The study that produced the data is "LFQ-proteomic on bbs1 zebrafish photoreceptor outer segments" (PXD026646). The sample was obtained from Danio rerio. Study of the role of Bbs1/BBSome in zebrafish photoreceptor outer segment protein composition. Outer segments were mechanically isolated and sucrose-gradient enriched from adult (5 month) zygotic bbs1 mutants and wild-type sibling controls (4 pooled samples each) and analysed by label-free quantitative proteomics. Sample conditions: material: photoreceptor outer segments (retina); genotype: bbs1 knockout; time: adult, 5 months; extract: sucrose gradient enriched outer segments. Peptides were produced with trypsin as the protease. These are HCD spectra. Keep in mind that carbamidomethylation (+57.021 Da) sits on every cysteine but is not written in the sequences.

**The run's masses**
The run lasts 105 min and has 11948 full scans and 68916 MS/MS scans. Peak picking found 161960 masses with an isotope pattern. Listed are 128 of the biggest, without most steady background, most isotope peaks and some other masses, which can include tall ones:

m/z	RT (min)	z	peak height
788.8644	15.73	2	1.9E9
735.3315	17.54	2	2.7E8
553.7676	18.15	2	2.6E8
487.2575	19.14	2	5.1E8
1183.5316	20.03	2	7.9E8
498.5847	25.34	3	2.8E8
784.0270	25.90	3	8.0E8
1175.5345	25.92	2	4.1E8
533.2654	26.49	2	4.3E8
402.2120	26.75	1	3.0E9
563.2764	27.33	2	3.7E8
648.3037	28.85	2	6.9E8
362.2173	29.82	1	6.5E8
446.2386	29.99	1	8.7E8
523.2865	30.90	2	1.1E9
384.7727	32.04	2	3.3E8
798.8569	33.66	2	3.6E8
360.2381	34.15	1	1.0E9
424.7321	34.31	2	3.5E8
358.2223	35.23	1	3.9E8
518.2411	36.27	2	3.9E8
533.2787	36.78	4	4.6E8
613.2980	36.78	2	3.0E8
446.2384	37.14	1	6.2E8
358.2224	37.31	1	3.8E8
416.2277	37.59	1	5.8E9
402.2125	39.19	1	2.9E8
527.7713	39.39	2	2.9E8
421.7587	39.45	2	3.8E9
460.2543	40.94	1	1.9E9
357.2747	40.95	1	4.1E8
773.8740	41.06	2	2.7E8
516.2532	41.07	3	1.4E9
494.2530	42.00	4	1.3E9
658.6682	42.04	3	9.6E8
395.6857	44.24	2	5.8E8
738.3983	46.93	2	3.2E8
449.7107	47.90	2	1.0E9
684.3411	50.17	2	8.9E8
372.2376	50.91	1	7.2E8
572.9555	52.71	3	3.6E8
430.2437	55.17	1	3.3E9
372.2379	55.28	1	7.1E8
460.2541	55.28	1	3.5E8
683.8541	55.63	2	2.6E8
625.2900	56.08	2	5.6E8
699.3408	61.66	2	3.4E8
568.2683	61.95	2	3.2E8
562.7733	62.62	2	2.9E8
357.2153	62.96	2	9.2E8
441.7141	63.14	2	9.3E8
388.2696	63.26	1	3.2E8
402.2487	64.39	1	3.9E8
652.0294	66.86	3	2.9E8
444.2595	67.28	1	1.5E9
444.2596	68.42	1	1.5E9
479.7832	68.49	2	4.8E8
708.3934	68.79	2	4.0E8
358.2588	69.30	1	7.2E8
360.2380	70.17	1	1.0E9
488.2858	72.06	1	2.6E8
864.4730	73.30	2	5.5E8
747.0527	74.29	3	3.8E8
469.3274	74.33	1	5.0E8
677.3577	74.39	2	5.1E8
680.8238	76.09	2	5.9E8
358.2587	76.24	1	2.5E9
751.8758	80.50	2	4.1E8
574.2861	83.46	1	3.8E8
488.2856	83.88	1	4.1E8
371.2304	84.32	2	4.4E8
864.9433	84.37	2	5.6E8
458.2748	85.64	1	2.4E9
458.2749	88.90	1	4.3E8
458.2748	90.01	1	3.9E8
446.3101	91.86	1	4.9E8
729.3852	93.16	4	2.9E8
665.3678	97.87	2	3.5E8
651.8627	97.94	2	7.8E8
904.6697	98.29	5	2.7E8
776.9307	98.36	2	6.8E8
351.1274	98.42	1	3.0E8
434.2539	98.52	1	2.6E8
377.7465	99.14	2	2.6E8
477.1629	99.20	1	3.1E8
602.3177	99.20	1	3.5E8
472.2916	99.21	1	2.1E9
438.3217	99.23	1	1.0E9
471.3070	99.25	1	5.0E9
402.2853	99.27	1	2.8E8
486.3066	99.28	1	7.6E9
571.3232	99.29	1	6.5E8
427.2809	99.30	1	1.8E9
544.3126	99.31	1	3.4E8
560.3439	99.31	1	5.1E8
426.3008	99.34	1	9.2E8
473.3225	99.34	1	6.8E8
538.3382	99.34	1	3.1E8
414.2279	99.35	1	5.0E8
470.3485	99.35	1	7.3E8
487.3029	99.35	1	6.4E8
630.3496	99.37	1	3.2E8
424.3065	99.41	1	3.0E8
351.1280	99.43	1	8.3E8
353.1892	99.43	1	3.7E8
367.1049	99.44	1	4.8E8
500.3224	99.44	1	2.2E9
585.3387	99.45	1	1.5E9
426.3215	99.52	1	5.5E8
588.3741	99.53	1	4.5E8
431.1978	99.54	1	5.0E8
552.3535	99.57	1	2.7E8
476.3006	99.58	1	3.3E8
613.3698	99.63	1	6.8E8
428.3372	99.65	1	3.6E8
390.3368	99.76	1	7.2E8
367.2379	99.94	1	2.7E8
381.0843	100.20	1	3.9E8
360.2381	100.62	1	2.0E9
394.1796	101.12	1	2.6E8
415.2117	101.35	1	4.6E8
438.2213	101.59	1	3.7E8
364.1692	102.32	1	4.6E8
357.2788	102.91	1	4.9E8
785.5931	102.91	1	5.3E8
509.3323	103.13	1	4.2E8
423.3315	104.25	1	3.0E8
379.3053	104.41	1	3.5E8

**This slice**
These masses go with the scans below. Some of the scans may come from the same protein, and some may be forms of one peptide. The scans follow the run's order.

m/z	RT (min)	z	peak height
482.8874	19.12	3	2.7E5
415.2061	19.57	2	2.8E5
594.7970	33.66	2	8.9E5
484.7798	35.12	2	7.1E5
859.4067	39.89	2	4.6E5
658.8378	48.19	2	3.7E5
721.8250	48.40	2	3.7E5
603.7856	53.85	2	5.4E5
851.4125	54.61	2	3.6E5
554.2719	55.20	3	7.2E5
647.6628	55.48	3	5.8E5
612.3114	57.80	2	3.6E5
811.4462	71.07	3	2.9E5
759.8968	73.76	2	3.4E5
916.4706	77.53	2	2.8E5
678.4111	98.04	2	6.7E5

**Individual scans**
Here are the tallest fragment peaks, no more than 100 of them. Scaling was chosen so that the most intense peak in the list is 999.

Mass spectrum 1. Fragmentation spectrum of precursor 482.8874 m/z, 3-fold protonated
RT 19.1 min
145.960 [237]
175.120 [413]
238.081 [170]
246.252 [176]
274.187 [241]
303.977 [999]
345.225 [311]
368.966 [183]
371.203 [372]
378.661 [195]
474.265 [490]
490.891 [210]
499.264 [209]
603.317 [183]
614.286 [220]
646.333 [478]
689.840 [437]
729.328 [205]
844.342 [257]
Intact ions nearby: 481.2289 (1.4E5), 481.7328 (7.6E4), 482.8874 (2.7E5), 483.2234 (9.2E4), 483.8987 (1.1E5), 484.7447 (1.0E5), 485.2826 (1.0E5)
Likeliest peptide: RDVQDDDEEAVR
P(correct): 0.99
Also possible: nothing close
Source protein: 26S proteasome non-ATPase regulatory subunit 11A (psmd11a, F6P3G4)
Matched peaks:
- 474.265: y4
- 175.120: y1
- 371.203: b3
- 345.225: y3
- 844.342: b7
- 274.187: y2
- 614.286: b5
- 499.264: b4
- 729.328: b6
- 603.317: y5

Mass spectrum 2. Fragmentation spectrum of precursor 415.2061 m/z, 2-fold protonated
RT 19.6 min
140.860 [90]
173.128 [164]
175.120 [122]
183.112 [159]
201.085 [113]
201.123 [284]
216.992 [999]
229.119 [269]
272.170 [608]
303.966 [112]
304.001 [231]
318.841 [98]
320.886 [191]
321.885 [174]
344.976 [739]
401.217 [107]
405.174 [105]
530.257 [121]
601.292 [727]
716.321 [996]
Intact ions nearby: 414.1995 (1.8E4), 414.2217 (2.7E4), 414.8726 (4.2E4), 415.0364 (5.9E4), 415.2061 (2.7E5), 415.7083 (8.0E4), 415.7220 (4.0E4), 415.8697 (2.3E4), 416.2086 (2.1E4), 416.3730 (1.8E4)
Likeliest peptide: IDAEEPR
P(correct): 0.99
Also possible: nothing close
Source protein: Nuclear migration protein nudC (nudc, Q7ZVD2)
Matched peaks:
- 716.321: y6
- 601.292: y5
- 272.170: y2
- 201.123: a2
- 229.119: b2
- 175.120: y1
- 530.257: y4
- 201.085: internal AE
- 401.217: y3

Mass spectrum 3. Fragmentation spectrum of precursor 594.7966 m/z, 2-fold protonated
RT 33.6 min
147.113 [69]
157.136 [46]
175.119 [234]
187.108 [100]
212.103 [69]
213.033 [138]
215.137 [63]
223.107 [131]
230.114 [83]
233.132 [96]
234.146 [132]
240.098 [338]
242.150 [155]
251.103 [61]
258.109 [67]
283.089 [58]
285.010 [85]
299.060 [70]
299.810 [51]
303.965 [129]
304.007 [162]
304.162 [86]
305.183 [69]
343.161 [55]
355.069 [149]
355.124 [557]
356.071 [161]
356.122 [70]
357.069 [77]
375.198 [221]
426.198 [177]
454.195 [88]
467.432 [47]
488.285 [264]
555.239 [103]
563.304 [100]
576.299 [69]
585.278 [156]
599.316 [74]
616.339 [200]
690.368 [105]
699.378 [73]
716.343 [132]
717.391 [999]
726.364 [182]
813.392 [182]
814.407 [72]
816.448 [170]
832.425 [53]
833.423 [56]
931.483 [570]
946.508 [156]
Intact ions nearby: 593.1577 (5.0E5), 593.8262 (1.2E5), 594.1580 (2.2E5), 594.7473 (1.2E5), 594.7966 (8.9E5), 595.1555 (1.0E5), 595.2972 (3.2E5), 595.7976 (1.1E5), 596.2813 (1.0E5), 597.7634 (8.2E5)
Likeliest peptide: EQDVTQLAER
P(correct): 0.99
Also possible: nothing close
Source protein: Epidermal growth factor receptor kinase substrate 8a isoform X1 (eps8a, A0AC58J5T6)
Matched peaks:
- 717.391: y6
- 931.483: y8
- 355.124: b3-H2O
- 240.098: b2-H2O
- 488.285: y4
- 175.119: y1
- 375.198: y3
- 616.339: y5
- 816.448: y7
- 242.150: internal QL
- 555.239: b5-H2O
- 454.195: b4-H2O
- 304.162: y2
- 230.114: a2
- 599.316: y5-NH3
- 699.378: y6-H2O
- 258.109: b2
- 343.161: internal QDV

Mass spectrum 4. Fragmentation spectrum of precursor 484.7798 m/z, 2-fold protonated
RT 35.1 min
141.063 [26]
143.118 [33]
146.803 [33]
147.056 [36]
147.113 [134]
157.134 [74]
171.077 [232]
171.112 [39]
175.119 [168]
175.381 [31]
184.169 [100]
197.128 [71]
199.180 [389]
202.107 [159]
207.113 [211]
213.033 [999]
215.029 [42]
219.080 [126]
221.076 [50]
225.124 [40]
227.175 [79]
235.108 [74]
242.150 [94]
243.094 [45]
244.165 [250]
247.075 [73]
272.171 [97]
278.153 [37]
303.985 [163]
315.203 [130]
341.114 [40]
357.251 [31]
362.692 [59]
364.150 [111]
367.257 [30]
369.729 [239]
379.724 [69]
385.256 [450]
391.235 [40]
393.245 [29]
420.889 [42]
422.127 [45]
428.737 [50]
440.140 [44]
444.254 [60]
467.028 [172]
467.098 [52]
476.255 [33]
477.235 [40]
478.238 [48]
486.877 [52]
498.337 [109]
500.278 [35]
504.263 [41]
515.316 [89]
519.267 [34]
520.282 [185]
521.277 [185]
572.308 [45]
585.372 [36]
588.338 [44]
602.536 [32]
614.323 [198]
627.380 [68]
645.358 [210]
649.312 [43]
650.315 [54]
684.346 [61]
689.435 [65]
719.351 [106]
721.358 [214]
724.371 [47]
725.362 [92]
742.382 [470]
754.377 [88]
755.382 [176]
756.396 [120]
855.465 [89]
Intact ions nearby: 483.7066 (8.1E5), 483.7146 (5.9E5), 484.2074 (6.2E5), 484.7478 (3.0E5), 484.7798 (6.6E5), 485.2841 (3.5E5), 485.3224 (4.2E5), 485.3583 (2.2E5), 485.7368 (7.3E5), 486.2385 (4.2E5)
Likeliest peptide: IIQNDPLR
P(correct): 0.99
Also possible: nothing close
Source protein: Arachidonate--CoA ligase (slc27a4, Q567D7)
Matched peaks:
- 742.382: y6
- 385.256: y3
- 199.180: a2
- 614.323: y5
- 175.119: y1
- 725.362: y6-NH3
- 855.465: y7
- 227.175: b2
- 362.692: y6-H2O^2
- 724.371: y6-H2O
- 500.278: y4

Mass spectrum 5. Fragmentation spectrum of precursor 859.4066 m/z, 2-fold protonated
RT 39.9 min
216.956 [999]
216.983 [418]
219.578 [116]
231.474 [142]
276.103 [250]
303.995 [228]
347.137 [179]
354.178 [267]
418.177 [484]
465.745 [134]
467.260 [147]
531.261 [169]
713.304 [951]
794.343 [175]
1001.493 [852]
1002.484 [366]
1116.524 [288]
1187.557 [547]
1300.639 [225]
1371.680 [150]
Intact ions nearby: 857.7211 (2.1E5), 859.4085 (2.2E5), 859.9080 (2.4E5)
Likeliest peptide: AGM[Oxidation]AAIADPENNTDLAK
P(correct): 0.90
Also possible: nothing close
Source protein: Arachidonate--CoA ligase (slc27a4, Q567D7)
Matched peaks:
- 1001.493: y9
- 1187.557: y11
- 418.177: b5
- 1116.524: y10
- 354.178: b5-CH4SO
- 276.103: b3
- 1300.639: y12
- 347.137: b4
- 531.261: b6
- 1371.680: y13
- 467.260: b6-CH4SO

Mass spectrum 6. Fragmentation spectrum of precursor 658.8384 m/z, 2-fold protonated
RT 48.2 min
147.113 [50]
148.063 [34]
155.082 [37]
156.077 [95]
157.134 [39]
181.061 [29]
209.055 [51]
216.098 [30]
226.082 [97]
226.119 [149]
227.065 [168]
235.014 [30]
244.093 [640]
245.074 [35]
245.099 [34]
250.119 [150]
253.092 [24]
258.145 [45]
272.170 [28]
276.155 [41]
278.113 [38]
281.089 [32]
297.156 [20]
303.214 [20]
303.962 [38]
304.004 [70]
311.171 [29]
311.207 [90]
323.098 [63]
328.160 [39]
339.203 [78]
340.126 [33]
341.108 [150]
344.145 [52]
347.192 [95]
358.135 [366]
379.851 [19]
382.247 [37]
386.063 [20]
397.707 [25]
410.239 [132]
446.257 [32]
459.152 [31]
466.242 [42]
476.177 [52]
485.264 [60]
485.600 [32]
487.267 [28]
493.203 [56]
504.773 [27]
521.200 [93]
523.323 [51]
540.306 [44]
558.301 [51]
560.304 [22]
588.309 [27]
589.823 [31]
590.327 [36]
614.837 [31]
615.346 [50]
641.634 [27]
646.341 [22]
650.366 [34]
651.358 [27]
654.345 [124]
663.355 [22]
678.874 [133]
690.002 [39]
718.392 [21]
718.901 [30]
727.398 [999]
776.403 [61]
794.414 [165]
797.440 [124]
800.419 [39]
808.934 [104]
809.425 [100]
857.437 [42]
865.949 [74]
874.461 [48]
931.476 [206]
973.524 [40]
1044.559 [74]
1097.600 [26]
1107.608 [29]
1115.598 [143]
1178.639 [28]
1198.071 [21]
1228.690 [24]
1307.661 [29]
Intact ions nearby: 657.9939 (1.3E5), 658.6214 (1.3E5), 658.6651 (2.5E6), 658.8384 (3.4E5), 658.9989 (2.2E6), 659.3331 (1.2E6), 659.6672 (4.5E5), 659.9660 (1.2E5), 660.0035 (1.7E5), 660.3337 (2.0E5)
Likeliest peptide: DEVVEVLDDRK
P(correct): 0.95
Also possible: nothing close
Source protein: Epidermal growth factor receptor kinase substrate 8a isoform X1 (eps8a, A0AC58J5T6)
Matched peaks:
- 727.398: y6-H2O
- 227.065: b2-H2O
- 344.145: b3
- 147.113: y1
- 874.461: y7
- 857.437: y7-NH3
- 973.524: y8
- 245.074: b2
- 487.267: y8^2
- 646.341: y5
- 303.214: y2
Another precursor seems to contribute: DQNYPGAIAIHHPNVAEK (3+, m/z 658.67): b2 244.093, y2 276.155, y3 347.192, b3 358.135, y4 446.257, b4 521.200, y5 560.304, y7 794.414, y8 931.476, y9 1044.559, y10 1115.598

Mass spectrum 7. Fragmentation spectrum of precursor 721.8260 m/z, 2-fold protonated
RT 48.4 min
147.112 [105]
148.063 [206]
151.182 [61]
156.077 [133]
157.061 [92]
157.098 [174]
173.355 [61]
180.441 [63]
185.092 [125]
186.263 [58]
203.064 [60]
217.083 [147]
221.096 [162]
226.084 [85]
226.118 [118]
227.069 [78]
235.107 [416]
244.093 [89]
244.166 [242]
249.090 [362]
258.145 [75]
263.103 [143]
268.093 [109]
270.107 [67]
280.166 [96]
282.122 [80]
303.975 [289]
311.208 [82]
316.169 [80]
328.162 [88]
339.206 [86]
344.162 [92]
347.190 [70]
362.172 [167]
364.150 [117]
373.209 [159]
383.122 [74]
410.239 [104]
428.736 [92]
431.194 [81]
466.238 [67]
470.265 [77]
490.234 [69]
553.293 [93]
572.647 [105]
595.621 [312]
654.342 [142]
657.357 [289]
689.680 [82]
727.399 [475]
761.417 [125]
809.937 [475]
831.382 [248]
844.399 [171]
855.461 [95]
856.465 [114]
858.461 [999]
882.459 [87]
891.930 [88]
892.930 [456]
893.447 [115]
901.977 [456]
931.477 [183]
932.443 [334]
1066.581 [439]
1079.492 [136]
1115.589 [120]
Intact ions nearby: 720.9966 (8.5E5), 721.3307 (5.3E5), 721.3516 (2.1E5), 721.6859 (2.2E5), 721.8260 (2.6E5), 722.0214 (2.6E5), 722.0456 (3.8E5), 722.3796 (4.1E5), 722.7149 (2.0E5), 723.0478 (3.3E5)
Likeliest peptide: TDFFTGGESGAPEK
P(correct): 0.90
Also possible: nothing close
Source protein: Nuclear migration protein nudC (nudc, Q7ZVD2)
Matched peaks:
- 932.443: y10
- 831.382: y9
- 373.209: y3
- 217.083: b2
- 1079.492: y11
- 364.150: b3
- 147.112: y1
- 258.145: y2-H2O

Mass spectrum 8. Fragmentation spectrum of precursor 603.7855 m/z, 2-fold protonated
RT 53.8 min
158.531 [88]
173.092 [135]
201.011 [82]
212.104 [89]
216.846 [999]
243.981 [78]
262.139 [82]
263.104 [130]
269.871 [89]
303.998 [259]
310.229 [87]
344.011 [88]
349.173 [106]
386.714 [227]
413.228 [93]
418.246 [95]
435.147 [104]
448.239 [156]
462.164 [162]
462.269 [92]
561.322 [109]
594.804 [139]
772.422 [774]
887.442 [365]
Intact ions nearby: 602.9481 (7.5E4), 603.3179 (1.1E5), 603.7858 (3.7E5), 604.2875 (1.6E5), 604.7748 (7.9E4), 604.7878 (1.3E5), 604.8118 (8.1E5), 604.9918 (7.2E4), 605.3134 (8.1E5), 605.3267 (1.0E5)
Likeliest peptide: DGFDPNIVSDK
P(correct): 0.99
Also possible: nothing close
Source protein: Arachidonate--CoA ligase (slc27a4, Q567D7)
Matched peaks:
- 772.422: y7
- 887.442: y8
- 386.714: y7^2
- 448.239: y4
- 263.104: internal FD
- 561.322: y5
- 349.173: y3
- 435.147: b4
- 212.104: internal PN
- 262.139: y2

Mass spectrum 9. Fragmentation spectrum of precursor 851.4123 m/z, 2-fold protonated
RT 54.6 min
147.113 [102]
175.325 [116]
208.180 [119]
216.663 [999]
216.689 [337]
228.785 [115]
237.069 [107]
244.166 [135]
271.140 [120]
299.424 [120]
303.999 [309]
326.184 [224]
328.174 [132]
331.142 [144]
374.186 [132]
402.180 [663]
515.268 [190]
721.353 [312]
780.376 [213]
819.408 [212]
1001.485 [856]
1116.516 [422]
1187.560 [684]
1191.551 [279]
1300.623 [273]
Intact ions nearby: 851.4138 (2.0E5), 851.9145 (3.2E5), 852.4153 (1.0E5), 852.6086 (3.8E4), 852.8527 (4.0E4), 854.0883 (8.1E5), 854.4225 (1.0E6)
Against scan 5, this peptide measures about 15.99 Da lighter. Recurring here: scan 5's y9, y10, y11 and y12. Moved by the same mass: that scan's b4 to 331.142, b5 to 402.180, b6 to 515.268.
Likeliest peptide: AGMAAIADPENNTDLAK
P(correct): 0.90
Also possible: nothing close
Source protein: Arachidonate--CoA ligase (slc27a4, Q567D7)
Matched peaks:
- 1001.485: y9
- 1187.560: y11
- 402.180: b5
- 1116.516: y10
- 1300.623: y12
- 780.376: b9-H2O
- 515.268: b6
- 331.142: b4
- 374.186: a5
- 147.113: y1

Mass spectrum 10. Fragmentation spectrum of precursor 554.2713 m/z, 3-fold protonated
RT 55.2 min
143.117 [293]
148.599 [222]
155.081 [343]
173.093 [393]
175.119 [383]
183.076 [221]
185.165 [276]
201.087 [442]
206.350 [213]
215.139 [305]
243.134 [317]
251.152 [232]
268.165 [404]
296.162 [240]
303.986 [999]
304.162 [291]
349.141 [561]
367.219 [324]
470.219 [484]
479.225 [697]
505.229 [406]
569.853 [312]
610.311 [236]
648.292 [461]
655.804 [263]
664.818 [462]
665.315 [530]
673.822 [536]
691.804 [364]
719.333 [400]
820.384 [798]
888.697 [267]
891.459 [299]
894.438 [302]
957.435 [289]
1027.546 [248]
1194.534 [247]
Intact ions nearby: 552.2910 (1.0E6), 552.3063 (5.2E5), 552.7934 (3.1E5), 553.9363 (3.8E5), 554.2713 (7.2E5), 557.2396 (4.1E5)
Likeliest peptide: EAIEFLHTAGSAEER selected as M+1
P(correct): 0.99
Also possible: nothing close
Source protein: Epidermal growth factor receptor kinase substrate 8a isoform X1 (eps8a, A0AC58J5T6)
Matched peaks:
- 820.384: y8
- 479.225: y9^2
- 673.822: y12^2
- 665.315: y12-NH3^2
- 470.219: y9-H2O^2
- 664.818: y12-H2O^2
- 648.292: y6
- 201.087: b2
- 719.333: y7
- 173.093: a2
- 175.119: y1
- 243.134: internal IE
- 215.139: internal IE-CO
- 304.162: y2
- 957.435: y9
- 296.162: b3-H2O
- 251.152: internal LH
- 183.076: b2-H2O

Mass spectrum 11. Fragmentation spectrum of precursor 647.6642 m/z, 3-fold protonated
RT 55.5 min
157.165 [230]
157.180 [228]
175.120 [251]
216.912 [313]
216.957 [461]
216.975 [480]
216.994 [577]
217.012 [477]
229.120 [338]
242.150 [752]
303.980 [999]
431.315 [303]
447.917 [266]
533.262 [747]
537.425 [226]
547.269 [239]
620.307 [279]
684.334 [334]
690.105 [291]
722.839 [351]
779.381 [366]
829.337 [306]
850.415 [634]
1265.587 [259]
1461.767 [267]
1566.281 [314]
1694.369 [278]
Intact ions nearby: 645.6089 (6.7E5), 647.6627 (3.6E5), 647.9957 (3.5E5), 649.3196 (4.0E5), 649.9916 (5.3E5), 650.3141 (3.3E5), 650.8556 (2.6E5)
Likeliest peptide: LQAALDM[Oxidation]QSGIIHAAEEK
P(correct): 0.90
Also possible: nothing close
Source protein: 26S proteasome non-ATPase regulatory subunit 11A (psmd11a, F6P3G4) (or a close relative)
Matched peaks:
- 242.150: b2
- 850.415: y16^2
- 779.381: y14^2
- 722.839: y13^2
- 684.334: y6
- 547.269: y5

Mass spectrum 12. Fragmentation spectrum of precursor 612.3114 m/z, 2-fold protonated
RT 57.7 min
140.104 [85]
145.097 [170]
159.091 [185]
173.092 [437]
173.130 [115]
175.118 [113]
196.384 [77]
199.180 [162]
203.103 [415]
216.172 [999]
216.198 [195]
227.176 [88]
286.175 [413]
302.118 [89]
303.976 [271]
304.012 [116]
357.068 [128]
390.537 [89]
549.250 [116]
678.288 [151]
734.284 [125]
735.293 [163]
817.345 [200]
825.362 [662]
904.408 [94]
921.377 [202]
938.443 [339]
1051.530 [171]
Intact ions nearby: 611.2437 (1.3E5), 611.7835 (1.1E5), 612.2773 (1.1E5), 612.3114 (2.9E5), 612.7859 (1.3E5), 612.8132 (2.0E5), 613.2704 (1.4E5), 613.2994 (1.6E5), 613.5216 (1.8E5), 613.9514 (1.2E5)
Likeliest peptide: TALIFEGTDEK
P(correct): 0.99
Also possible: nothing close
Source protein: Arachidonate--CoA ligase (slc27a4, Q567D7)
Matched peaks:
- 825.362: y7
- 173.092: b2
- 286.175: b3
- 938.443: y8
- 1051.530: y9
- 145.097: a2
- 678.288: y6
- 549.250: y5

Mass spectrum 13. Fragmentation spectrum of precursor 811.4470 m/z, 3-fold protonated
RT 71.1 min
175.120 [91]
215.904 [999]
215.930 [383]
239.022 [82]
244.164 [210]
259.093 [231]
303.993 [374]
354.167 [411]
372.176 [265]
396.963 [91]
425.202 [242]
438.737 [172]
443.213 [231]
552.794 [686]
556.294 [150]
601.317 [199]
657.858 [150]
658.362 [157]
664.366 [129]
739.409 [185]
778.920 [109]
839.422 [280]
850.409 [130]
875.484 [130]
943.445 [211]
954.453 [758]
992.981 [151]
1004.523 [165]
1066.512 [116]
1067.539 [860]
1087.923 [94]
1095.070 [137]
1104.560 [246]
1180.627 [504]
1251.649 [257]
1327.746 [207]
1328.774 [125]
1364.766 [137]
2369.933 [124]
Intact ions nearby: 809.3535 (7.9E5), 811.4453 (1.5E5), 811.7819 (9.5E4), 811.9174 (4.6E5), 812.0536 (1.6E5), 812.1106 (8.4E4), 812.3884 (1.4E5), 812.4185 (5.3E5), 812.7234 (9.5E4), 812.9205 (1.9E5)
Likeliest peptide: RVPVGTEHLDPLLETTSTIQPK selected as M+1
P(correct): 0.90
Also possible: nothing close
Source protein: Arachidonate--CoA ligase (slc27a4, Q567D7)
Matched peaks:
- 552.794: b10^2
- 1104.560: b10
- 244.164: y2
- 1327.746: y12
- 601.317: b11^2
- 739.409: b7
- 438.737: b8^2
- 1004.523: y9
- 658.362: b12^2 13C
- 657.858: b12^2
- 875.484: y8
- 664.366: y12^2
- 778.920: b14^2

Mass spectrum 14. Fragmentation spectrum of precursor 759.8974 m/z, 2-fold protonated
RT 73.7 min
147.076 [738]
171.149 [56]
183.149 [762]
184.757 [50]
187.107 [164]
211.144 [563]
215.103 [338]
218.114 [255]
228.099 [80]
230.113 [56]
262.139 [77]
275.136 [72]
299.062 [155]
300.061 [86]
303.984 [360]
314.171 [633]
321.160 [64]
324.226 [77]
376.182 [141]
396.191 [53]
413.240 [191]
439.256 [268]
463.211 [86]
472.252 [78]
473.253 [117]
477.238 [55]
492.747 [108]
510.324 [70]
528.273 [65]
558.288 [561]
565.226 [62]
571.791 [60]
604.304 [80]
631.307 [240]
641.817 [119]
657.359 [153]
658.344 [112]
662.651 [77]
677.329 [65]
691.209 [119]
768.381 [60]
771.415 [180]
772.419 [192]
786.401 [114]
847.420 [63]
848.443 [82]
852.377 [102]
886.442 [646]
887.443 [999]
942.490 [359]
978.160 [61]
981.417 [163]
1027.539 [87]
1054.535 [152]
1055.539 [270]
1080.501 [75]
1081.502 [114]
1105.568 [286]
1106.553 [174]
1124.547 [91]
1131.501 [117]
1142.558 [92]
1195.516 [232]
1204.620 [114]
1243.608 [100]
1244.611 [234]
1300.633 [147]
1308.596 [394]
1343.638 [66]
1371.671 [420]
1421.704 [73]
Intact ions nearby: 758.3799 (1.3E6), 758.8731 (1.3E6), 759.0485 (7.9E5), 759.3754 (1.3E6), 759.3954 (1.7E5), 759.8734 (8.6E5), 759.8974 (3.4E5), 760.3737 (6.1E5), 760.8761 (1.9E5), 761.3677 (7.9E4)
Likeliest peptide: DVVVYGVEVPGAEGK selected as M+1
P(correct): 0.99
Also possible: nothing close
Source protein: Arachidonate--CoA ligase (slc27a4, Q567D7)
Matched peaks:
- 314.171: b3
- 558.288: y6
- 1371.671: b14
- 942.490: y10
- 215.103: b2
- 413.240: b4
- 187.107: a2
- 657.359: y7
- 1204.620: y12
- 786.401: y8
- 768.381: y8-H2O

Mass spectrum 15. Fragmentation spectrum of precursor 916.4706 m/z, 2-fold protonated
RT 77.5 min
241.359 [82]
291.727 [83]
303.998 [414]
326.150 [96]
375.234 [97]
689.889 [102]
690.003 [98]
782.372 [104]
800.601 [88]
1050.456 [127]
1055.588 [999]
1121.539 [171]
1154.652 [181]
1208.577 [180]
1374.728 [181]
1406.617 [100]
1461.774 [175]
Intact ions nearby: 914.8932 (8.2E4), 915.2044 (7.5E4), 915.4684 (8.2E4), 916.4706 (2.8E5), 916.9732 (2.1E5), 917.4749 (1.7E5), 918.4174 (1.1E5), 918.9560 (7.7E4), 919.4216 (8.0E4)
Likeliest peptide: NGAGASGYVPNNILEISR
P(correct): 0.90
Also possible: nothing close
Source protein: Epidermal growth factor receptor kinase substrate 8a isoform X1 (eps8a, A0AC58J5T6)
Matched peaks:
- 1055.588: y9
- 1154.652: y10
- 1374.728: y12
- 1461.774: y13
- 375.234: y3

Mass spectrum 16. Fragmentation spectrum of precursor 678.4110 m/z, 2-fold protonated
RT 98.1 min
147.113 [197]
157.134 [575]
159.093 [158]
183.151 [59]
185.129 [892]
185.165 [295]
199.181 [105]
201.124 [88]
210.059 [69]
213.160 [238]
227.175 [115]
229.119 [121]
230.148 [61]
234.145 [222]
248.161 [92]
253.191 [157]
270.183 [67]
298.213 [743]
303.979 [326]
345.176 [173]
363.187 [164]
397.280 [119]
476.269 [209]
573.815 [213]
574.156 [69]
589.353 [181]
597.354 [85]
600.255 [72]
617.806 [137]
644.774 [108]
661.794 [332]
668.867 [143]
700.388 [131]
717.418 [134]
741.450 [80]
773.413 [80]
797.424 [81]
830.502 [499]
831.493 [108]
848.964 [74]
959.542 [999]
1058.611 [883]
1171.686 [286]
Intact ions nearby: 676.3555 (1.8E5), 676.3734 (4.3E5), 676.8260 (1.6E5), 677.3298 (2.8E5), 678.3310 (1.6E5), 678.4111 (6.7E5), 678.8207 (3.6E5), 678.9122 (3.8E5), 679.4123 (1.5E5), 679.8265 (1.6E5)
Likeliest peptide: ALLVELQLLESK
P(correct): 0.99
Also possible: nothing close
Source protein: 26S proteasome non-ATPase regulatory subunit 11A (psmd11a, F6P3G4)
Matched peaks:
- 959.542: y8
- 185.129: b2
- 1058.611: y9
- 298.213: b3
- 157.134: a2
- 830.502: y7
- 185.165: internal LV-CO
- 1171.686: y10
- 213.160: internal LV
- 234.145: y2
- 476.269: y4
- 147.113: y1
- 589.353: y5
- 345.176: y3-H2O
- 363.187: y3
- 717.418: y6
- 700.388: y6-NH3
- 229.119: internal VE
- 397.280: b4
- 227.175: internal LL
- 199.181: internal LL-CO
- 201.124: internal VE-CO

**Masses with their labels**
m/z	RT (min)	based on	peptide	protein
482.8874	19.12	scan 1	RDVQDDDEEAVR	psmd11a
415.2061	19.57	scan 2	IDAEEPR	nudc
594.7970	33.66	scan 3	EQDVTQLAER	eps8a
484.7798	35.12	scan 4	IIQNDPLR	slc27a4
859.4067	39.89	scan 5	AGM[Oxidation]AAIADPENNTDLAK	slc27a4
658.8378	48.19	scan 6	DEVVEVLDDRK	eps8a
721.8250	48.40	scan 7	TDFFTGGESGAPEK	nudc
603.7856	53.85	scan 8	DGFDPNIVSDK	slc27a4
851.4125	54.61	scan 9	AGMAAIADPENNTDLAK	slc27a4
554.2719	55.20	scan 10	EAIEFLHTAGSAEER selected as M+1	eps8a
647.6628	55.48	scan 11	LQAALDM[Oxidation]QSGIIHAAEEK	psmd11a (or a close relative)
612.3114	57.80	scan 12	TALIFEGTDEK	slc27a4
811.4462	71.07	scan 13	RVPVGTEHLDPLLETTSTIQPK selected as M+1	slc27a4
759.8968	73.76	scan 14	DVVVYGVEVPGAEGK selected as M+1	slc27a4
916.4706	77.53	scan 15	NGAGASGYVPNNILEISR	eps8a
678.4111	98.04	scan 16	ALLVELQLLESK	psmd11a

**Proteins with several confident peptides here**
- Scans 1, 11 and 16: 3 peptides of 26S proteasome non-ATPase regulatory subunit 11A (psmd11a, F6P3G4). These scans cover residues 32-43, 163-174 and 205-222 of its 421 residues. 1 of the peptides could also come from a close relative.
- Scans 2 and 7: 2 peptides of Nuclear migration protein nudC (nudc, Q7ZVD2). These scans cover residues 38-51 and 99-105 of its 333 residues.
- Scans 3, 6, 10 and 15: 4 peptides of Epidermal growth factor receptor kinase substrate 8a isoform X1 (eps8a, A0AC58J5T6). These scans cover residues 391-405, 448-457, 549-559 and 566-583 of its 872 residues.
- Scans 4, 5, 8, 9, 12, 13 and 14: 6 peptides of Arachidonate--CoA ligase (slc27a4, Q567D7). These scans cover residues 91-101, 210-231, 451-458, 533-564 and 604-614 of its 643 residues.